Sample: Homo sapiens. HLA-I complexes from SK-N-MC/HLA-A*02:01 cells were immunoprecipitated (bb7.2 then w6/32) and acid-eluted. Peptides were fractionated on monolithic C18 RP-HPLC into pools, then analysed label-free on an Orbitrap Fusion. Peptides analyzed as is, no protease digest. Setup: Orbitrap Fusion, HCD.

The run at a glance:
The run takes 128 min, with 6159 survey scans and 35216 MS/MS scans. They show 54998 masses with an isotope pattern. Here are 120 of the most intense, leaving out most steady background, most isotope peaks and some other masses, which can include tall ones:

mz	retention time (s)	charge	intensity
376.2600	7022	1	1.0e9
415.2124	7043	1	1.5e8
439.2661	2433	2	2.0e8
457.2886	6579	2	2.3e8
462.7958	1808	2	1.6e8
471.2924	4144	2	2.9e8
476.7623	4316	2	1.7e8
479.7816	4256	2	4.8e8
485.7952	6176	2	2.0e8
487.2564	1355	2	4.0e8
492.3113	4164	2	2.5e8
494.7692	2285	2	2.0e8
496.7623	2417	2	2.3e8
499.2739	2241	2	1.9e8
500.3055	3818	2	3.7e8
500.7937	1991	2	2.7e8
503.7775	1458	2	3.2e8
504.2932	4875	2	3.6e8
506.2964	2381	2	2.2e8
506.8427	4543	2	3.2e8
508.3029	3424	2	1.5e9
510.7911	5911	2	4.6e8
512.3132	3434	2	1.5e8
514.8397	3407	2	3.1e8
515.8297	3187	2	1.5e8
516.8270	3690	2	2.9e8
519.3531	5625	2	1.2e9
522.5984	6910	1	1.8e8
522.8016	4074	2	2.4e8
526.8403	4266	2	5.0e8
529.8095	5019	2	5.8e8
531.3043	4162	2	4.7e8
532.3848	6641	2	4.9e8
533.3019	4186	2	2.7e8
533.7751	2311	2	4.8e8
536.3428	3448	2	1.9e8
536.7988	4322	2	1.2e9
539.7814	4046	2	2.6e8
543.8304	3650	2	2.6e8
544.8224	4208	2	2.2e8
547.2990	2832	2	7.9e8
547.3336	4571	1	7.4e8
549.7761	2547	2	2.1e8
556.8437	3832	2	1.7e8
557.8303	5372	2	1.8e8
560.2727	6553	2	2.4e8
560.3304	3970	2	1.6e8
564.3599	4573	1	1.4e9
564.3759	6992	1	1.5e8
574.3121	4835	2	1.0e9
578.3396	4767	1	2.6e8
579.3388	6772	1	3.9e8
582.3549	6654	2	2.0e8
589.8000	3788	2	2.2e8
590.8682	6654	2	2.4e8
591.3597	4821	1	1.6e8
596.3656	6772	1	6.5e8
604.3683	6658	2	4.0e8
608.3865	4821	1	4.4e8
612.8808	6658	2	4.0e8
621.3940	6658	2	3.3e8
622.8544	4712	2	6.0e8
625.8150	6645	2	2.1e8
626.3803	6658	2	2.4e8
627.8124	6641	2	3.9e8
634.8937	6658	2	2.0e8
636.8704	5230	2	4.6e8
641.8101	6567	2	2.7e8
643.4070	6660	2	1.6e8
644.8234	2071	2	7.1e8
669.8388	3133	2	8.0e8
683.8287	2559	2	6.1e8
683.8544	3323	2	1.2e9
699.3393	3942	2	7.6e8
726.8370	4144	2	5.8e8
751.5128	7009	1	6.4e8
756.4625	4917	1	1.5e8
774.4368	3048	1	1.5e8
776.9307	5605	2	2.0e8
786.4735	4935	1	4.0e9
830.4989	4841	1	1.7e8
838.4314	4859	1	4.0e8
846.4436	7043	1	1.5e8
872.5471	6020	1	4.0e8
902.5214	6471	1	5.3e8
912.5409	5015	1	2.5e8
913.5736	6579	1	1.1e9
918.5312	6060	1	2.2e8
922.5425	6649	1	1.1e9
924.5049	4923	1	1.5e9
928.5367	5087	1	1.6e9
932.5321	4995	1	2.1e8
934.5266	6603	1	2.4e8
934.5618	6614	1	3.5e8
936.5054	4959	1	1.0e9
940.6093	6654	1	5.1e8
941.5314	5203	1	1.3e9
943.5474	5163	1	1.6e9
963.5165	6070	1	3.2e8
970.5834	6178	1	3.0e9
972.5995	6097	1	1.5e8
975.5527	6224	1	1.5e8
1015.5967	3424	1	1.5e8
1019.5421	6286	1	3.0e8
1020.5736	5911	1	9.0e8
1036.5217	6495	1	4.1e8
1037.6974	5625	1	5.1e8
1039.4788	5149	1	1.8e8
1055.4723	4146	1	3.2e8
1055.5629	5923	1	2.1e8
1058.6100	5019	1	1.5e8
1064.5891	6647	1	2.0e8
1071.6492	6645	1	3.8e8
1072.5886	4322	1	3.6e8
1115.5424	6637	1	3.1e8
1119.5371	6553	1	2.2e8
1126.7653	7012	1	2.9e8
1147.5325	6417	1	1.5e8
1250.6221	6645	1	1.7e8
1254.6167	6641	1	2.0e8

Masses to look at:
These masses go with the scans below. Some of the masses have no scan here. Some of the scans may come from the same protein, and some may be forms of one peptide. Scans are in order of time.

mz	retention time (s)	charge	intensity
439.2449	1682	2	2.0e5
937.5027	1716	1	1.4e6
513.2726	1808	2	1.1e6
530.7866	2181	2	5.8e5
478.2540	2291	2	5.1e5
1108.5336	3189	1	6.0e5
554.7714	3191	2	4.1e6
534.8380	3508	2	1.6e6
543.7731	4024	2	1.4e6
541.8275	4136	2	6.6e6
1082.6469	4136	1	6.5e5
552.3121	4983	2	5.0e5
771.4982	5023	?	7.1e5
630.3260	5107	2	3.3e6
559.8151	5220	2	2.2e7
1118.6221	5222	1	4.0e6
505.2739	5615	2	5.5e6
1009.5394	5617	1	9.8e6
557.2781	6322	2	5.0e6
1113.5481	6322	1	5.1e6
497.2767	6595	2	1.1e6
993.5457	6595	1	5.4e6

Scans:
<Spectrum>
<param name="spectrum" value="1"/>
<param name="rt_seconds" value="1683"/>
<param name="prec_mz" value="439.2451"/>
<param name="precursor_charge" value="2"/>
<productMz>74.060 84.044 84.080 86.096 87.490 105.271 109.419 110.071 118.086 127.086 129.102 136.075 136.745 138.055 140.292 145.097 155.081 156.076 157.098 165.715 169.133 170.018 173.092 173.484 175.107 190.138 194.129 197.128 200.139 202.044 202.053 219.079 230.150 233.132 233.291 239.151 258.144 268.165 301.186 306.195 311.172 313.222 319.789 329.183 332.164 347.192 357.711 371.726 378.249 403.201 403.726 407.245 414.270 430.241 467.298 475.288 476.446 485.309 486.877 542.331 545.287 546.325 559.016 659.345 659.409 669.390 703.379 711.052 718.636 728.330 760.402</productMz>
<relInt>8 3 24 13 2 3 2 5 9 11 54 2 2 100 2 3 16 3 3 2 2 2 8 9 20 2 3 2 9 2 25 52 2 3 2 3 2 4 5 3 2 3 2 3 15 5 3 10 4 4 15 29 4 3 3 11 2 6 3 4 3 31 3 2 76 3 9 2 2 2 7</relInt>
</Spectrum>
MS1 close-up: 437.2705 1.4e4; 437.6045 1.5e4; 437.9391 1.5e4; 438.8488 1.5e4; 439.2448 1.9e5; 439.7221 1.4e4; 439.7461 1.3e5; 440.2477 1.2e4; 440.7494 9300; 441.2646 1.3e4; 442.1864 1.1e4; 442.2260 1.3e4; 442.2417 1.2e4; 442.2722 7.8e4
Suggested sequence: AM(ox)LAKTAGV
Est. probability: 99%
Explained peaks:
118.086: y1
175.107: y2
347.192: y4
475.288: y5
546.325: y6
659.409: y7
403.726: y8^2
219.079: b2
332.164: b3
403.201: b4
703.379: b7
760.402: b8
157.098: y2-H2O
329.183: y4-H2O
371.726: y8-CH4SO^2
155.081: b2-CH4SO
268.165: b3-CH4SO
467.298: b5-CH4SO
407.245: precursor-CH4SO^2
430.241: precursor-H2O^2
301.186: int(AKT)
313.222: int(LAK)
414.270: int(LAKT)
74.060: Imm-T
84.080: Imm-K-NH3
86.096: Imm-L/I

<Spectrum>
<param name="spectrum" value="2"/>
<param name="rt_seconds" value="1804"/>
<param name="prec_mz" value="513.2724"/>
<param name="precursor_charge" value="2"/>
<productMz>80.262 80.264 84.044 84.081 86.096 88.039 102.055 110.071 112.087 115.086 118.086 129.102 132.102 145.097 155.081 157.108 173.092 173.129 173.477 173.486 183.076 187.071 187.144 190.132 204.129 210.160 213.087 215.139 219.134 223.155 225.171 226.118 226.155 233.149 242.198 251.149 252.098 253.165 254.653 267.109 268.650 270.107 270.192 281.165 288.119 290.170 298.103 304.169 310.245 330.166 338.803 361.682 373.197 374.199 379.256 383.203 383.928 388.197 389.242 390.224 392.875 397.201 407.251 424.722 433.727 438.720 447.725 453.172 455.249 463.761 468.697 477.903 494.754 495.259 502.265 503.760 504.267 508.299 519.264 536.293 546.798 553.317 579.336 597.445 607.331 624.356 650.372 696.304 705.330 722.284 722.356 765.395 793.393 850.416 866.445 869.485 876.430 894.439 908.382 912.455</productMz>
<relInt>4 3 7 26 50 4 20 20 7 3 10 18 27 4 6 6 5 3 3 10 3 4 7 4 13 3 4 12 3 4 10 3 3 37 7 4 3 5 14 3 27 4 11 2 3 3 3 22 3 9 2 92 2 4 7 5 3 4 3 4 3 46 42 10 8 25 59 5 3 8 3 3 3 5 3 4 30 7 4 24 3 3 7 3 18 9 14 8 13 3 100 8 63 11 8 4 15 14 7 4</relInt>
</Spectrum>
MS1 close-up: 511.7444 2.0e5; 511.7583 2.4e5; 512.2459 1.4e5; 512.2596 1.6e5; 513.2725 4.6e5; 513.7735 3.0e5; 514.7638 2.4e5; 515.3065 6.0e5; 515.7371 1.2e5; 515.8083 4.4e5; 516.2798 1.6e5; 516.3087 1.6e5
Suggested sequence: RLHEADATL
Est. probability: 99%
Explained peaks:
132.102: y1
233.149: y2
270.192: b2
407.251: b3
536.293: b4
268.650: b4^2
607.331: b5
304.169: b5^2
722.356: b6
361.682: b6^2
793.393: b7
397.201: b7^2
894.439: b8
447.725: b8^2
215.139: y2-H2O
253.165: b2-NH3
389.242: b3-H2O
390.224: b3-NH3
519.264: b4-NH3
705.330: b6-NH3
388.197: b7-H2O^2
876.430: b8-H2O
438.720: b8-H2O^2
242.198: a2
379.256: a3
508.299: a4
579.336: a5
765.395: a7
866.445: a8
504.267: precursor-H2O^2
145.097: int(AT-CO)
155.081: int(AT-H2O)
173.092: int(AT)
187.071: int(AD)
223.155: int(LH-CO)
251.149: int(LH)
267.109: int(HE)
270.107: int(DAT-H2O)
288.119: int(DAT)
453.172: int(HEAD)
84.044: Imm-E-H2O
86.096: Imm-L/I
88.039: Imm-D
102.055: Imm-E
110.071: Imm-H
112.087: Imm-R-NH3

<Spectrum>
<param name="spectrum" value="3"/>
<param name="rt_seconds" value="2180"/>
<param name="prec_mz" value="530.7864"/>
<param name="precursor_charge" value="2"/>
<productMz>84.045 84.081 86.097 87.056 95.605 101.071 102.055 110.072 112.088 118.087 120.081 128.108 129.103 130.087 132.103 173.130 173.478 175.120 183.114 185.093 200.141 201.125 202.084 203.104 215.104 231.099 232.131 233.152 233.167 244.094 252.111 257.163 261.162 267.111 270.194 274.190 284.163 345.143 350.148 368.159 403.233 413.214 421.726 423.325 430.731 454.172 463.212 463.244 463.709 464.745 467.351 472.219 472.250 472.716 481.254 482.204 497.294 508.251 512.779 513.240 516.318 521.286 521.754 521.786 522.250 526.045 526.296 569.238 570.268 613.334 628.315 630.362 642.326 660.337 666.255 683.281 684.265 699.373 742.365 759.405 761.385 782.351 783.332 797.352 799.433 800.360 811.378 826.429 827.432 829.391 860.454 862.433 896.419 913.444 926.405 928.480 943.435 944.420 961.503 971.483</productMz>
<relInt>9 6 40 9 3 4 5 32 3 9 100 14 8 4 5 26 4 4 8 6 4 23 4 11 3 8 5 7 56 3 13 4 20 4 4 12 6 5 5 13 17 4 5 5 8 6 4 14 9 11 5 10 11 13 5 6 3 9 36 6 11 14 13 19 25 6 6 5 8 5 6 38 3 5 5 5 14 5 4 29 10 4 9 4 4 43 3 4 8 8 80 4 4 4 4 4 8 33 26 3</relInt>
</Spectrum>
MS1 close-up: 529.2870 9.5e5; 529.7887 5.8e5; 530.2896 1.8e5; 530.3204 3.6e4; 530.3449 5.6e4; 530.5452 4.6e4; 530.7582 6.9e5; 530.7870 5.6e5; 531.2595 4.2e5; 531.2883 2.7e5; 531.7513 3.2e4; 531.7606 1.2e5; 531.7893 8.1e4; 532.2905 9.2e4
Suggested sequence: VTTENIERV
Est. probability: 99%
Explained peaks:
118.087: y1
274.190: y2
403.233: y3
516.318: y4
630.362: y5
759.405: y6
860.454: y7
430.731: y7^2
961.503: y8
481.254: y8^2
201.125: b2
472.250: b8^2
257.163: y2-NH3
613.334: y5-NH3
421.726: y7-H2O^2
183.114: b2-H2O
284.163: b3-H2O
463.244: b8-H2O^2
173.130: a2
521.786: precursor-H2O^2
345.143: int(TEN)
84.045: Imm-E-H2O
86.097: Imm-L/I
87.056: Imm-N
102.055: Imm-E
112.088: Imm-R-NH3
Likely co-fragmented peptide: FLTEHNSNV, 2+, precursor 530.76. Ions: y2 232.131, b2 261.162, y5 570.268, b5 628.315, y7 800.360, b7 829.391, y8 913.444, b8 943.435

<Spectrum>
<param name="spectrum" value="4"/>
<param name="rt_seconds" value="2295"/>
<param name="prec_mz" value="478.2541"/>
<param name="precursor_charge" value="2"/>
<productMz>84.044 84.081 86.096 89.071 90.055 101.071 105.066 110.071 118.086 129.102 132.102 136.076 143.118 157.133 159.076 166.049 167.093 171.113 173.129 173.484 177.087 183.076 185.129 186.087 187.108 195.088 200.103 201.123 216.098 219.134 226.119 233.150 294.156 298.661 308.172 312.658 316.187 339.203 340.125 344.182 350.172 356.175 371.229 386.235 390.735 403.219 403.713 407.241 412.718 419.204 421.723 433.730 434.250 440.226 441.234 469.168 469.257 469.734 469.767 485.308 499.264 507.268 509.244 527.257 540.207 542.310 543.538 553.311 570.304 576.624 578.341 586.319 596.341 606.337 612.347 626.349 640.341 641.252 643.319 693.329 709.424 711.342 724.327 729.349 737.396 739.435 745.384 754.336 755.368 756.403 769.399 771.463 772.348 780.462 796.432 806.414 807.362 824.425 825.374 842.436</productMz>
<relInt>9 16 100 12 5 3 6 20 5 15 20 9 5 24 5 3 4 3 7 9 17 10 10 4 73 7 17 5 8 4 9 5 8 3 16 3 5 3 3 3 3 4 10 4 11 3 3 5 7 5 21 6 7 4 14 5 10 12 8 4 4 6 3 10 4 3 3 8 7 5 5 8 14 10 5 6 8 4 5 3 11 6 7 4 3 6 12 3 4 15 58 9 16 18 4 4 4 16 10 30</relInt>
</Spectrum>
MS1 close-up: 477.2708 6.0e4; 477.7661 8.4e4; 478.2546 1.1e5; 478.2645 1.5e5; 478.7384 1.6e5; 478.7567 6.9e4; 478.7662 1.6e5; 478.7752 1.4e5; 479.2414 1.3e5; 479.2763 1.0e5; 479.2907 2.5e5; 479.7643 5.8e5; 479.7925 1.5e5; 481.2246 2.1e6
Suggested sequence: AQIGHVYPA
Est. probability: 99%
Explained peaks:
90.055: y1
187.108: y2
350.172: y3
643.319: y6
756.403: y7
200.103: b2
507.268: b5
606.337: b6
769.399: b7
433.730: b8^2
183.076: b2-NH3
578.341: a6
294.156: int(GHV)
308.172: int(IGH)
407.241: int(IGHV)
84.044: Imm-Q-NH3
86.096: Imm-L/I
101.071: Imm-Q
110.071: Imm-H
136.076: Imm-Y

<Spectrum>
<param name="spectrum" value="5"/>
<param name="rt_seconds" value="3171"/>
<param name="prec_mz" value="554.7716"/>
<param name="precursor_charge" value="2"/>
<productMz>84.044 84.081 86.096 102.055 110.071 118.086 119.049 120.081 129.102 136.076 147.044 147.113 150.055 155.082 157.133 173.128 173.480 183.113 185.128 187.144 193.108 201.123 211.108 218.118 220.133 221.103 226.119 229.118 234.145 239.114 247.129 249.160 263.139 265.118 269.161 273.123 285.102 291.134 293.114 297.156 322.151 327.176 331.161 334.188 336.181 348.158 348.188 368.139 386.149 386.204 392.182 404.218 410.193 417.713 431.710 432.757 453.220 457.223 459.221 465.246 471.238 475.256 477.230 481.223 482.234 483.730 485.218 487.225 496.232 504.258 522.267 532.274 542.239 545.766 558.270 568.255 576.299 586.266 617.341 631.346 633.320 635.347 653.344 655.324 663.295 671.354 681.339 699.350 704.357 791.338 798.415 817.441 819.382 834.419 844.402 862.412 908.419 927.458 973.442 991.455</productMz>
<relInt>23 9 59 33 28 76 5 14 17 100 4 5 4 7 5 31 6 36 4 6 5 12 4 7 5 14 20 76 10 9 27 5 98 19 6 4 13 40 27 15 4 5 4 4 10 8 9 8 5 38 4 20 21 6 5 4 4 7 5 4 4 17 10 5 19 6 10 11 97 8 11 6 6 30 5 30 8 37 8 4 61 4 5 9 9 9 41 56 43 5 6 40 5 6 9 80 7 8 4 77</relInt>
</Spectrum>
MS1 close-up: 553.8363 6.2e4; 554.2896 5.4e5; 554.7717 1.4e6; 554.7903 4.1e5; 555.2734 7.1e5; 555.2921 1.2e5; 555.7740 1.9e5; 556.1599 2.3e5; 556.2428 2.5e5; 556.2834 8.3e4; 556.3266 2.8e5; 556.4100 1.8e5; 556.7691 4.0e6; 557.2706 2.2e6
Suggested sequence: SLM(ox)HTIYEV
Est. probability: 99%
Explained peaks:
118.086: y1
247.129: y2
410.193: y3
908.419: y7
201.123: b2
348.158: b3
485.218: b4
586.266: b5
699.350: b6
862.412: b7
431.710: b7^2
991.455: b8
496.232: b8^2
229.118: y2-H2O
392.182: y3-H2O
183.113: b2-H2O
522.267: b5-CH4SO
568.255: b5-H2O
635.347: b6-CH4SO
681.339: b6-H2O
798.415: b7-CH4SO
844.402: b7-H2O
927.458: b8-CH4SO
973.442: b8-H2O
487.225: b8-H2O^2
173.128: a2
457.223: a4
558.270: a5
671.354: a6
834.419: a7
545.766: precursor-H2O^2
221.103: int(HT-H2O)
239.114: int(HT)
265.118: int(YE-CO)
285.102: int(M(ox)H)
293.114: int(YE)
368.139: int(M(ox)HT-H2O)
386.149: int(M(ox)HT)
84.044: Imm-E-H2O
86.096: Imm-L/I
102.055: Imm-E
110.071: Imm-H
136.076: Imm-Y

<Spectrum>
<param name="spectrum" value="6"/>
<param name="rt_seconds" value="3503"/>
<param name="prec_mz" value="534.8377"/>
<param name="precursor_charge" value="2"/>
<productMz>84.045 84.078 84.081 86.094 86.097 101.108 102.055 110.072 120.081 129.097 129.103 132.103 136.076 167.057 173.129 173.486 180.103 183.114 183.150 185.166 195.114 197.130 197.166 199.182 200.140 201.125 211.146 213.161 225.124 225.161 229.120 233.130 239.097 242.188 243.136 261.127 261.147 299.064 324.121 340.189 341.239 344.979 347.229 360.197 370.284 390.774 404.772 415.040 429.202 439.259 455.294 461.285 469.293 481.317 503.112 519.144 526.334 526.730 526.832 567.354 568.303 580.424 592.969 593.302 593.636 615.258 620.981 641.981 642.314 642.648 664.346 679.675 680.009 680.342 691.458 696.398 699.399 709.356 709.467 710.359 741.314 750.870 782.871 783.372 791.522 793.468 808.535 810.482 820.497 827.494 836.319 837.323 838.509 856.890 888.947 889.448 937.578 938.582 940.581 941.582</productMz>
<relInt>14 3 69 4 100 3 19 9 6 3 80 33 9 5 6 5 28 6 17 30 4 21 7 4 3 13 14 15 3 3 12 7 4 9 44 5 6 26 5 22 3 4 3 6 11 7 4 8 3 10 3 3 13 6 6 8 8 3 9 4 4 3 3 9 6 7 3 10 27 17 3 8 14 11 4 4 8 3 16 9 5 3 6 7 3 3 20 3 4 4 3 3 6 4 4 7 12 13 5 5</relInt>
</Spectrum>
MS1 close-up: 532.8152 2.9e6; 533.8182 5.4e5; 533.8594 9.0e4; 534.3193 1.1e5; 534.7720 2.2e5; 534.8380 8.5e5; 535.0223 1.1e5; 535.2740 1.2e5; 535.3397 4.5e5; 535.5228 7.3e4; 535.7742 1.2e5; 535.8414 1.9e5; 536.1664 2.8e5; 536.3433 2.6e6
Suggested sequence: KLKPLEVEL
Est. probability: 99%
Explained peaks:
132.103: y1
261.147: y2
699.399: y6
827.494: y7
940.581: y8
242.188: b2
370.284: b3
580.424: b5
709.467: b6
808.535: b7
404.772: b7^2
937.578: b8
469.293: b8^2
243.136: y2-H2O
225.161: b2-NH3
691.458: b6-H2O
101.108: a1
340.189: int(PLE)
439.259: int(PLEV)
568.303: int(PLEVE)
84.045: Imm-E-H2O
84.081: Imm-K-NH3
86.097: Imm-L/I
102.055: Imm-E
938.582: b8 M+1
941.582: y8 M+1

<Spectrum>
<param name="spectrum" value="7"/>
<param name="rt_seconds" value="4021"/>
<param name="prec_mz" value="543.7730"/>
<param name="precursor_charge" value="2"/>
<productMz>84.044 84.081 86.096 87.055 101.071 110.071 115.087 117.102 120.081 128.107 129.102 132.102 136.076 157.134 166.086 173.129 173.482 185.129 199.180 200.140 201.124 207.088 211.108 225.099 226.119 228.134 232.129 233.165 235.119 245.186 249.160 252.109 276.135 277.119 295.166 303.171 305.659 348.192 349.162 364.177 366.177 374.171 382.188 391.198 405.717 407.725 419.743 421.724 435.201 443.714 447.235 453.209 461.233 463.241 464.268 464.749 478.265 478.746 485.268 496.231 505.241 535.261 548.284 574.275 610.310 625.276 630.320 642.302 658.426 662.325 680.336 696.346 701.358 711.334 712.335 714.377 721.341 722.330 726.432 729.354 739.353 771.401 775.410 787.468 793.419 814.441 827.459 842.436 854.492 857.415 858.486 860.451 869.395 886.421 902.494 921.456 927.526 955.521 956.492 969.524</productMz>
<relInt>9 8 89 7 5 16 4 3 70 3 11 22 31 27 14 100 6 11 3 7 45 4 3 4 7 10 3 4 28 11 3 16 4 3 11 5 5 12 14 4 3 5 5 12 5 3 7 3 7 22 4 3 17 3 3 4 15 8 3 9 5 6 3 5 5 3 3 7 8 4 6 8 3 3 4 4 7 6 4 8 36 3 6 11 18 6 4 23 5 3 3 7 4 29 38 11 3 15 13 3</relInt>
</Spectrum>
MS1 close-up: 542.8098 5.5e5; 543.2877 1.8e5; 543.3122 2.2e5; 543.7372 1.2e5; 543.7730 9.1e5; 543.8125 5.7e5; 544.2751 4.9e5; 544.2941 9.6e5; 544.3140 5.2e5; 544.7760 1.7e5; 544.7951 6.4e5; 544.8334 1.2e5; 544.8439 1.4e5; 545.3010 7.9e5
Suggested sequence: SLFPHNPQF
Est. probability: 99%
Explained peaks:
166.086: y1
391.198: y3
505.241: y4
642.302: y5
739.353: y6
886.421: y7
443.714: y7^2
201.124: b2
348.192: b3
696.346: b6
921.456: b8
461.233: b8^2
276.135: y2-H2O
277.119: y2-NH3
374.171: y3-NH3
625.276: y5-NH3
722.330: y6-NH3
869.395: y7-NH3
435.201: y7-NH3^2
173.129: a2
535.261: precursor-NH3^2
226.119: int(PQ)
235.119: int(PH)
252.109: int(HN)
349.162: int(PHN)
382.188: int(FPH)
496.231: int(FPHN)
574.275: int(PHNPQ)
84.044: Imm-Q-NH3
86.096: Imm-L/I
87.055: Imm-N
101.071: Imm-Q
110.071: Imm-H
120.081: Imm-F
Likely co-fragmented peptide: ALDEGRSILL, 2+, precursor 543.81. Ions: y1 132.102, b2 185.129, y2 245.186, y6 658.426, b7 729.354, y7 787.468, b8 842.436, y8 902.494, b9 955.521

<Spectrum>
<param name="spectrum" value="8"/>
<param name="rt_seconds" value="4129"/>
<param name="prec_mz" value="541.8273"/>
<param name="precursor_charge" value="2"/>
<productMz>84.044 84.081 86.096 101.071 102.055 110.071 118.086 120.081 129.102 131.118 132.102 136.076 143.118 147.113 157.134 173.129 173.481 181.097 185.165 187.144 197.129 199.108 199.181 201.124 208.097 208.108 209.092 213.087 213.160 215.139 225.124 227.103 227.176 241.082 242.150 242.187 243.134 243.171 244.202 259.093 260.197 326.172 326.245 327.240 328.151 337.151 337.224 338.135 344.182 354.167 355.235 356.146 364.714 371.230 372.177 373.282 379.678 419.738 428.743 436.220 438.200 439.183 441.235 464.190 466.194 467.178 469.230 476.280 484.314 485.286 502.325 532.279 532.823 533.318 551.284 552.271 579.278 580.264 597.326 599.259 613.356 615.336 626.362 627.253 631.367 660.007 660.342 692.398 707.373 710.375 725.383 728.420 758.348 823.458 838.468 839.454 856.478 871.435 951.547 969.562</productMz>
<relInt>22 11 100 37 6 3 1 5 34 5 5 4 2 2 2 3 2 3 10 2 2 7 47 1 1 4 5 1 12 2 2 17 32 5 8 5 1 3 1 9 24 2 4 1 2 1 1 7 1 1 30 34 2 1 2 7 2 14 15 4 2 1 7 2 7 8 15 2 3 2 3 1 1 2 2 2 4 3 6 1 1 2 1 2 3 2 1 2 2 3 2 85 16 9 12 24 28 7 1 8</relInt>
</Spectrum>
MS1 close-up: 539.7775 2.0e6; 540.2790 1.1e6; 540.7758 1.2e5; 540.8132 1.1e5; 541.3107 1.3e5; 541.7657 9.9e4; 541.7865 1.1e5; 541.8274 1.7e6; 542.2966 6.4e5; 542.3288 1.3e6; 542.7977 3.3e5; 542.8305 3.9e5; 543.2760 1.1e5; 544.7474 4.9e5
Suggested sequence: ILQPEEIKL
Est. probability: 99%
Explained peaks:
132.102: y1
260.197: y2
373.282: y3
502.325: y4
631.367: y5
728.420: y6
364.714: y6^2
856.478: y7
428.743: y7^2
969.562: y8
485.286: y8^2
227.176: b2
355.235: b3
710.375: b6
823.458: b7
951.547: b8
476.280: b8^2
242.187: y2-H2O
243.171: y2-NH3
484.314: y4-H2O
613.356: y5-H2O
838.468: y7-H2O
839.454: y7-NH3
419.738: y7-H2O^2
337.224: b3-H2O
199.181: a2
327.240: a3
532.823: precursor-H2O^2
533.318: precursor-NH3^2
199.108: int(PE-CO)
209.092: int(PE-H2O)
215.139: int(EI-CO)
225.124: int(EI-H2O)
227.103: int(PE)
241.082: int(EE-H2O)
242.150: int(LQ)
243.134: int(EI)
259.093: int(EE)
338.135: int(PEE-H2O)
354.167: int(EEI-H2O)
356.146: int(PEE)
371.230: int(EIK)
372.177: int(EEI)
469.230: int(PEEI)
597.326: int(PEEIK)
84.044: Imm-E-H2O
84.081: Imm-K-NH3
86.096: Imm-L/I
101.071: Imm-Q
102.055: Imm-E

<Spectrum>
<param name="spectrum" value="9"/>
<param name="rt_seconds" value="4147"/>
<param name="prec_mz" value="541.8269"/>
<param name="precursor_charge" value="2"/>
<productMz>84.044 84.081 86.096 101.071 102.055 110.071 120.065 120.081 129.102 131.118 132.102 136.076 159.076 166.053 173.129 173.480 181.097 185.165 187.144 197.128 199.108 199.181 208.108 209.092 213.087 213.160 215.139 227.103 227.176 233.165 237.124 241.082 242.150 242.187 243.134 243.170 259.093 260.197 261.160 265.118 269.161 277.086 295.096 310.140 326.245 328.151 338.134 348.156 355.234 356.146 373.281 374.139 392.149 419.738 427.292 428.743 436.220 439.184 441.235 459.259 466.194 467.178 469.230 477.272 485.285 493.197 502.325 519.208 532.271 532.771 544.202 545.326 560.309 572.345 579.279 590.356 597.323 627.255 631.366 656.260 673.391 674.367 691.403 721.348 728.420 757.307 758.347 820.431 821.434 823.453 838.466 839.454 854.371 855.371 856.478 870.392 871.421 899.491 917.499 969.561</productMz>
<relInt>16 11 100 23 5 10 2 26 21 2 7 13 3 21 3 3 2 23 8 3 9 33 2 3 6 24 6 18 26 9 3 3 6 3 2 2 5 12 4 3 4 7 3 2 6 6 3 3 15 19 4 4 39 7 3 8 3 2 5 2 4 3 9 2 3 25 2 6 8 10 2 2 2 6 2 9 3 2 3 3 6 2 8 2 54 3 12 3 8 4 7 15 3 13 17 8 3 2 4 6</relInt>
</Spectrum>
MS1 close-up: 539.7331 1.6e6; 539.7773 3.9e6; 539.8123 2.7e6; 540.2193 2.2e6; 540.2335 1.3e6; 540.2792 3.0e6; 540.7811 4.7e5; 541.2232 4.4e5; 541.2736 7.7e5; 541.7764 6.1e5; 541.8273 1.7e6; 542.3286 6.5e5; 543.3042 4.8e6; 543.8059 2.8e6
Same precursor as scan 8 and at about the same time. Shared peaks include scan 8's y3, y4, y5, y6, y7, y7^2, y8 and y8^2.
Suggested sequence: ILQPEEIKL
Est. probability: 99%
Explained peaks:
132.102: y1
260.197: y2
373.281: y3
502.325: y4
631.366: y5
728.420: y6
856.478: y7
428.743: y7^2
969.561: y8
485.285: y8^2
227.176: b2
355.234: b3
823.453: b7
242.187: y2-H2O
243.170: y2-NH3
838.466: y7-H2O
839.454: y7-NH3
419.738: y7-H2O^2
199.181: a2
338.134: int(PEE-H2O)
356.146: int(PEE)
469.230: int(PEEI)
597.323: int(PEEIK)
84.044: Imm-E-H2O
84.081: Imm-K-NH3
86.096: Imm-L/I
101.071: Imm-Q
102.055: Imm-E

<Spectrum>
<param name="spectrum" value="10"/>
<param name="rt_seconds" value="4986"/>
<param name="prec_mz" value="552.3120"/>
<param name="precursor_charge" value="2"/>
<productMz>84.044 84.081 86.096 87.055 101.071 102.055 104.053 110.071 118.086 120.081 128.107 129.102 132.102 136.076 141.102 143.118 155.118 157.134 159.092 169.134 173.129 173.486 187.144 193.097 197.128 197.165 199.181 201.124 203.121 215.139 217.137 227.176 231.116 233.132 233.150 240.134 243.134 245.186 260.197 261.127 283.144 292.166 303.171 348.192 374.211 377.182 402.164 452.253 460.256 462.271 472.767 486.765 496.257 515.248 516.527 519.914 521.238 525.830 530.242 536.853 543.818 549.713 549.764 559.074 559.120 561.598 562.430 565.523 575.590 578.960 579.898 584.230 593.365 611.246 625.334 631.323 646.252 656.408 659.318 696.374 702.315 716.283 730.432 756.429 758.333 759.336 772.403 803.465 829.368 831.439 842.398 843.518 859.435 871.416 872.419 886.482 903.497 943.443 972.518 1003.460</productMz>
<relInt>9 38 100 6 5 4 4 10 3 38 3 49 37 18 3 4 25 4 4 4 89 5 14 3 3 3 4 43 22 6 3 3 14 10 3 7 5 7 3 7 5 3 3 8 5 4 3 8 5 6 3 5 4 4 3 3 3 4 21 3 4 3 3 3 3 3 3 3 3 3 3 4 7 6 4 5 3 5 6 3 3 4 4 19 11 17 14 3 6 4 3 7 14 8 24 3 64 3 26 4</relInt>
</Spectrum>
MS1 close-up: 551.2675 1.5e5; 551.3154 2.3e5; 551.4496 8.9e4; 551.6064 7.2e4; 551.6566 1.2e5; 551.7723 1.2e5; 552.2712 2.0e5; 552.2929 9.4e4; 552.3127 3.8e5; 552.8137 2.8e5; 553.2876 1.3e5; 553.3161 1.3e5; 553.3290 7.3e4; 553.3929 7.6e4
Suggested sequence: SLFYKGYLI
Est. probability: 99%
Explained peaks:
132.102: y1
245.186: y2
593.365: y5
756.429: y6
903.497: y7
452.253: y7^2
201.124: b2
348.192: b3
696.374: b6
859.435: b7
972.518: b8
486.765: b8^2
227.176: y2-H2O
173.129: a2
831.439: a7
292.166: int(YK)
462.271: int(KGYL)
496.257: int(FYKG)
84.081: Imm-K-NH3
86.096: Imm-L/I
120.081: Imm-F
136.076: Imm-Y

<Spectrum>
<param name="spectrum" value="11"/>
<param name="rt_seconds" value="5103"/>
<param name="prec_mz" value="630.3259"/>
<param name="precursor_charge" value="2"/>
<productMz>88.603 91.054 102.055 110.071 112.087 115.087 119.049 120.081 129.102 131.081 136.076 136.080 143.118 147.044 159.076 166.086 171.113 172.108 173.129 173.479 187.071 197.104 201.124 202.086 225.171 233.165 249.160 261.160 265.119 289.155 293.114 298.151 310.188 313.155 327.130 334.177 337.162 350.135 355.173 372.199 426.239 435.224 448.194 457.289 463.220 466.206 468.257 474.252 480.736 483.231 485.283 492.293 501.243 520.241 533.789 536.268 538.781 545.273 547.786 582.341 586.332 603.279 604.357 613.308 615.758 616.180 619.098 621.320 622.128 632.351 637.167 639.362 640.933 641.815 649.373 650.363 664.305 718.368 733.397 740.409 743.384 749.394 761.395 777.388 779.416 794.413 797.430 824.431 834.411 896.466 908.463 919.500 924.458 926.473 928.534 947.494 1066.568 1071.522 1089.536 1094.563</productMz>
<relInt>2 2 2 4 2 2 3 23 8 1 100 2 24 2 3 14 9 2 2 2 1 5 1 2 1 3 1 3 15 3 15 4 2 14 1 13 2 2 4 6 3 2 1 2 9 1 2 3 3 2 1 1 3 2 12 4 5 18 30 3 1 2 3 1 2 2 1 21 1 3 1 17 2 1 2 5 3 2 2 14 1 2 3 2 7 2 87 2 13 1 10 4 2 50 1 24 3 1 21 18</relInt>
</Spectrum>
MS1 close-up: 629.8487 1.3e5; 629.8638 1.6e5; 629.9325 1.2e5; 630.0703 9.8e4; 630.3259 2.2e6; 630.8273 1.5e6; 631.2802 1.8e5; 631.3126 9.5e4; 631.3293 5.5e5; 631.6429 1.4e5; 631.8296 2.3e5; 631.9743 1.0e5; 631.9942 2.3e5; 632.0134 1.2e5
Suggested sequence: GLYEGTGRLFF
Est. probability: 99%
Explained peaks:
166.086: y1
313.155: y2
426.239: y3
582.341: y4
639.362: y5
740.409: y6
797.430: y7
926.473: y8
1089.536: y9
545.273: y9^2
171.113: b2
334.177: b3
463.220: b4
520.241: b5
834.411: b8
947.494: b9
474.252: b9^2
1094.563: b10
547.786: b10^2
779.416: y7-H2O
908.463: y8-H2O
1071.522: y9-H2O
536.268: y9-H2O^2
603.279: b6-H2O
538.781: b10-H2O^2
143.118: a2
435.224: a4
919.500: a9
1066.568: a10
621.320: precursor-H2O^2
131.081: int(GT-CO)
159.076: int(GT)
187.071: int(EG)
233.165: int(LF-CO)
261.160: int(LF)
265.119: int(YE-CO)
293.114: int(YE)
350.135: int(YEG)
372.199: int(GTGR)
102.055: Imm-E
112.087: Imm-R-NH3
120.081: Imm-F
136.076: Imm-Y

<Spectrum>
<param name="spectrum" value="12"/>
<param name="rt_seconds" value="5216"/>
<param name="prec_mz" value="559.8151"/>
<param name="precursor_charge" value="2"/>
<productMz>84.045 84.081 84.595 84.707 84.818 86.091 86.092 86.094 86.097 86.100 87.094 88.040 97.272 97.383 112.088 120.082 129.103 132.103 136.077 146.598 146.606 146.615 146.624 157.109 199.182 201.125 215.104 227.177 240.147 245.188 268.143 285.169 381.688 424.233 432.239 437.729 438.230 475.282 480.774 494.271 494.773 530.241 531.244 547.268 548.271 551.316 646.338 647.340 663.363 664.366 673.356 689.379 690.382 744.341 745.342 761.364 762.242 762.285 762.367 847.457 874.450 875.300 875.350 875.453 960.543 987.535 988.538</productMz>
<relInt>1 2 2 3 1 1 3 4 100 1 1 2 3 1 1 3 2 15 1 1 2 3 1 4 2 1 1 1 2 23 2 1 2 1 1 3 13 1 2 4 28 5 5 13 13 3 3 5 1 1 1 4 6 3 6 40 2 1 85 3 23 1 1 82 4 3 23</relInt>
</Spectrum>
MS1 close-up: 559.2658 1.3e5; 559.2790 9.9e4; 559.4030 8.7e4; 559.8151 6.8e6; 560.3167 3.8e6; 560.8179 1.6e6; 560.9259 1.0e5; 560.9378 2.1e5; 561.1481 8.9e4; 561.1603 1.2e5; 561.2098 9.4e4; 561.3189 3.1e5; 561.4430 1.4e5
Suggested sequence: RQFDVDILI
Est. probability: 99%
Explained peaks:
132.103: y1
245.188: y2
285.169: b2
432.239: b3
547.268: b4
646.338: b5
761.364: b6
874.450: b7
437.729: b7^2
987.535: b8
494.271: b8^2
227.177: y2-H2O
268.143: b2-NH3
530.241: b4-NH3
744.341: b6-NH3
215.104: int(DV)
84.045: Imm-Q-NH3
86.097: Imm-L/I
88.040: Imm-D
112.088: Imm-R-NH3
120.082: Imm-F

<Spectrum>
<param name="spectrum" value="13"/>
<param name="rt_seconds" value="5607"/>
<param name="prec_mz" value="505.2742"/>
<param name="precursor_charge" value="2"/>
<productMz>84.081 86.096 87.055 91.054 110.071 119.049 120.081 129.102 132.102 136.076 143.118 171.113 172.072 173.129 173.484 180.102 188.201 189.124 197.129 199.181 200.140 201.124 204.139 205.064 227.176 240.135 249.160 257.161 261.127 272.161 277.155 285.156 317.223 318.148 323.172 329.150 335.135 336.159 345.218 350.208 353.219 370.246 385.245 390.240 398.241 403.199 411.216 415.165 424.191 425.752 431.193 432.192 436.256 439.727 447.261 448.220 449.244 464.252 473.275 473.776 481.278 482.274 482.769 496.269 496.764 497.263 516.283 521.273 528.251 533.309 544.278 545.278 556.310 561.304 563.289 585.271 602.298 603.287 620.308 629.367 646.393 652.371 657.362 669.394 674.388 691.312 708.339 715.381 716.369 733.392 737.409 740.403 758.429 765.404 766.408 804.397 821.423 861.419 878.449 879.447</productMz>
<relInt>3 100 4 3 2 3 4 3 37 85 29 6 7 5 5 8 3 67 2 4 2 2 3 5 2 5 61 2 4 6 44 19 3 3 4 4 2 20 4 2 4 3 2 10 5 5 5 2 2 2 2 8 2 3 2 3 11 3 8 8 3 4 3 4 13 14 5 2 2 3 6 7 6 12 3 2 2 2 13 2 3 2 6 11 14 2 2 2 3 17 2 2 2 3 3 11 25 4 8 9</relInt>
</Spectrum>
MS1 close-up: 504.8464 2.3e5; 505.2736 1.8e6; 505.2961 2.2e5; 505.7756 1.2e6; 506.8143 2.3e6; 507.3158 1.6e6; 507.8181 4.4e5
Suggested sequence: YLIGNLM(ox)GL
Est. probability: 99%
Explained peaks:
132.102: y1
189.124: y2
336.159: y3
449.244: y4
563.289: y5
620.308: y6
733.392: y7
277.155: b2
390.240: b3
447.261: b4
561.304: b5
674.388: b6
821.423: b7
878.449: b8
171.113: y2-H2O
272.161: y3-CH4SO
318.148: y3-H2O
385.245: y4-CH4SO
556.310: y6-CH4SO
603.287: y6-NH3
669.394: y7-CH4SO
716.369: y7-NH3
544.278: b5-NH3
657.362: b6-NH3
804.397: b7-NH3
861.419: b8-NH3
249.160: a2
533.309: a5
646.393: a6
473.275: precursor-CH4SO^2
496.269: precursor-H2O^2
496.764: precursor-NH3^2
172.072: int(GN)
199.181: int(LI-CO)
205.064: int(M(ox)G)
227.176: int(LI)
261.127: int(LM(ox))
285.156: int(IGN)
398.241: int(LIGN)
432.192: int(GNLM(ox))
86.096: Imm-L/I
87.055: Imm-N
136.076: Imm-Y
473.776: precursor-CH4SO^2 M+1
497.263: precursor-NH3^2 M+1
879.447: b8 M+1

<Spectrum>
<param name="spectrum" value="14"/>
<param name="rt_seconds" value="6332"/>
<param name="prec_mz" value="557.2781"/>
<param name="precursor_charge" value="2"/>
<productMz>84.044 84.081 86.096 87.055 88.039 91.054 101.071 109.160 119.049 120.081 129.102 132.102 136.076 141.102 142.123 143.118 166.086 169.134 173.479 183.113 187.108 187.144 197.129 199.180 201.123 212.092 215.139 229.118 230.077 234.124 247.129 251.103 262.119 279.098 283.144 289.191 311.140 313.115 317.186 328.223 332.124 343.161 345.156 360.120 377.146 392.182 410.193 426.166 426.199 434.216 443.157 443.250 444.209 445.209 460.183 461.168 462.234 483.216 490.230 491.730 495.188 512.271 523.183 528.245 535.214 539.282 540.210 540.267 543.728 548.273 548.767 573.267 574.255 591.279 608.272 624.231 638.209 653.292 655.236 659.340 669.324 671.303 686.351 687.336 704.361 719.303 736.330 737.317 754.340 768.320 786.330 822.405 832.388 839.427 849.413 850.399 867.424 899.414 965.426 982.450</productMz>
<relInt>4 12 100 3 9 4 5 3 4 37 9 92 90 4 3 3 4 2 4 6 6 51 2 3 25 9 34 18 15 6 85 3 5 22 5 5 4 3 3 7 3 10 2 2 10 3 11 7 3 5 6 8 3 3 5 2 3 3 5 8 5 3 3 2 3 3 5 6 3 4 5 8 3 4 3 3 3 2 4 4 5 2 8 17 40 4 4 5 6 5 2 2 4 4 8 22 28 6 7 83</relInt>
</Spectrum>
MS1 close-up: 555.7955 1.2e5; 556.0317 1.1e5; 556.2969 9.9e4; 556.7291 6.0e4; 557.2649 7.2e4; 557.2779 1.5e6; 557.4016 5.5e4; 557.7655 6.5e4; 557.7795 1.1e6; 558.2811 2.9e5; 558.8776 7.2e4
Suggested sequence: TLIDNFYDL
Est. probability: 99%
Explained peaks:
132.102: y1
247.129: y2
410.193: y3
671.303: y5
786.330: y6
899.414: y7
215.139: b2
328.223: b3
443.250: b4
704.361: b6
867.424: b7
982.450: b8
229.118: y2-H2O
392.182: y3-H2O
653.292: y5-H2O
768.320: y6-H2O
197.129: b2-H2O
539.282: b5-H2O
540.267: b5-NH3
686.351: b6-H2O
687.336: b6-NH3
849.413: b7-H2O
850.399: b7-NH3
965.426: b8-NH3
187.144: a2
839.427: a7
548.273: precursor-H2O^2
548.767: precursor-NH3^2
230.077: int(DN)
234.124: int(NF-CO)
251.103: int(YD-CO)
262.119: int(NF)
279.098: int(YD)
283.144: int(FY-CO)
311.140: int(FY)
343.161: int(IDN)
377.146: int(DNF)
426.166: int(FYD)
490.230: int(IDNF)
540.210: int(DNFY)
86.096: Imm-L/I
87.055: Imm-N
88.039: Imm-D
120.081: Imm-F
136.076: Imm-Y

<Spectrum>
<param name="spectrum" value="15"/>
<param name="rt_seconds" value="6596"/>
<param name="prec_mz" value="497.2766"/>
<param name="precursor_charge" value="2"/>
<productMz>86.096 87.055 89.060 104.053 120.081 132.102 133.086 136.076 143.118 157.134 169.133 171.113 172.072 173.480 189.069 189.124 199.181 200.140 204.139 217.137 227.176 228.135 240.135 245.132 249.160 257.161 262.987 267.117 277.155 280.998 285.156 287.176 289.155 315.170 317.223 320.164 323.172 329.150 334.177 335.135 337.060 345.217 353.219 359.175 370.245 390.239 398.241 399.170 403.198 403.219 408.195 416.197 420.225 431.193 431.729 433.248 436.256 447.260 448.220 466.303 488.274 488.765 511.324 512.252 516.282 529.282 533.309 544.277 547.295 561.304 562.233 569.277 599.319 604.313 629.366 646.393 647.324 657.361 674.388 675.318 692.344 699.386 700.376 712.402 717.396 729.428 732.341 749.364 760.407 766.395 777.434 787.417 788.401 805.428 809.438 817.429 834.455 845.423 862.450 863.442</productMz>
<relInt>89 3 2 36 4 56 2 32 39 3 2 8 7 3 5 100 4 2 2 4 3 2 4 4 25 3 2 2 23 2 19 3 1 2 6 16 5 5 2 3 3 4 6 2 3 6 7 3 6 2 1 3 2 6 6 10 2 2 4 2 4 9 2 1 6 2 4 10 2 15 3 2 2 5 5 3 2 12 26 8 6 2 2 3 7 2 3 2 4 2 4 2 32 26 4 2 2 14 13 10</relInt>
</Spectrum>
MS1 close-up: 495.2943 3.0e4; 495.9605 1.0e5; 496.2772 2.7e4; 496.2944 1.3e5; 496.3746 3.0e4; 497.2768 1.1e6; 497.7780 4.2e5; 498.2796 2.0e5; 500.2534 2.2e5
Against scan 13, this peptide measures about 16.00 Da lighter. Recurring here: scan 13's b2, b3, b4, b5, b6, y1 and y2. Shifted by that mass: that scan's b7 to 805.428, b8 to 862.450, y3 to 320.164, y4 to 433.248, y5 to 547.295.
Suggested sequence: YLIGNLMGL
Est. probability: 99%
Explained peaks:
132.102: y1
189.124: y2
320.164: y3
433.248: y4
547.295: y5
604.313: y6
717.396: y7
277.155: b2
390.239: b3
447.260: b4
561.304: b5
674.388: b6
805.428: b7
862.450: b8
171.113: y2-H2O
700.376: y7-NH3
544.277: b5-NH3
657.361: b6-NH3
787.417: b7-H2O
788.401: b7-NH3
845.423: b8-NH3
249.160: a2
533.309: a5
646.393: a6
777.434: a7
834.455: a8
488.274: precursor-H2O^2
488.765: precursor-NH3^2
172.072: int(GN)
189.069: int(MG)
199.181: int(LI-CO)
200.140: int(NL-CO)
217.137: int(LM-CO)
227.176: int(LI)
228.135: int(NL)
245.132: int(LM)
285.156: int(IGN)
359.175: int(NLM)
398.241: int(LIGN)
416.197: int(GNLM)
86.096: Imm-L/I
87.055: Imm-N
104.053: Imm-M
136.076: Imm-Y

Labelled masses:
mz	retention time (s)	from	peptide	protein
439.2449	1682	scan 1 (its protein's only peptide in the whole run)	AM(ox)LAKTAGV	GSPT2 (or a close relative) (rests on one peptide)
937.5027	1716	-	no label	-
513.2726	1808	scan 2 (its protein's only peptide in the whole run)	RLHEADATL	GOLGA5 (rests on one peptide)
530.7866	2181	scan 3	VTTENIERV	INTU
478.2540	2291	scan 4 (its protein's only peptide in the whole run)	AQIGHVYPA	LRP8 (rests on one peptide)
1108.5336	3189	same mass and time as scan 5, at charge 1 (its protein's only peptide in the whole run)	SLM(ox)HTIYEV	NKD2 (rests on one peptide)
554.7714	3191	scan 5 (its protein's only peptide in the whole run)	SLM(ox)HTIYEV	NKD2 (rests on one peptide)
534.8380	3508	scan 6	KLKPLEVEL	TMED10
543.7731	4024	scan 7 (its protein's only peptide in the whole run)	SLFPHNPQF	RPF1 (rests on one peptide)
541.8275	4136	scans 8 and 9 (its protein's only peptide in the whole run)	ILQPEEIKL	NGEF (rests on one peptide)
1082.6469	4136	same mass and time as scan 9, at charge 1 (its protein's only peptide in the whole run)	ILQPEEIKL	NGEF (rests on one peptide)
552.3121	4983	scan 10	SLFYKGYLI	INTU
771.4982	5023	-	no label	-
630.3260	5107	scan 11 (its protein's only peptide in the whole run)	GLYEGTGRLFF	DNMT3A (or a close relative) (rests on one peptide)
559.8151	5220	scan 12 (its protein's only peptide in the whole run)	RQFDVDILI	VPS29 (rests on one peptide)
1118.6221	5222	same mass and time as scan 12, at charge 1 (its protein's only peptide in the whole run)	RQFDVDILI	VPS29 (rests on one peptide)
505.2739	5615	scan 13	YLIGNLM(ox)GL	EMC4
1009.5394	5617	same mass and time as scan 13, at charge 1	YLIGNLM(ox)GL	EMC4
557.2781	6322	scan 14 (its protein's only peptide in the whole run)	TLIDNFYDL	AFG1L (rests on one peptide)
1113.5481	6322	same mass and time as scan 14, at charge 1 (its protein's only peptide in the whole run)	TLIDNFYDL	AFG1L (rests on one peptide)
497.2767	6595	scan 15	YLIGNLMGL	EMC4
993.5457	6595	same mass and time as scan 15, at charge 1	YLIGNLMGL	EMC4

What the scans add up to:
- Scans 3 and 10: 2 peptides of Protein inturned (INTU, Q9ULD6). These scans cover residues 239-247 and 518-526 of its 942 residues.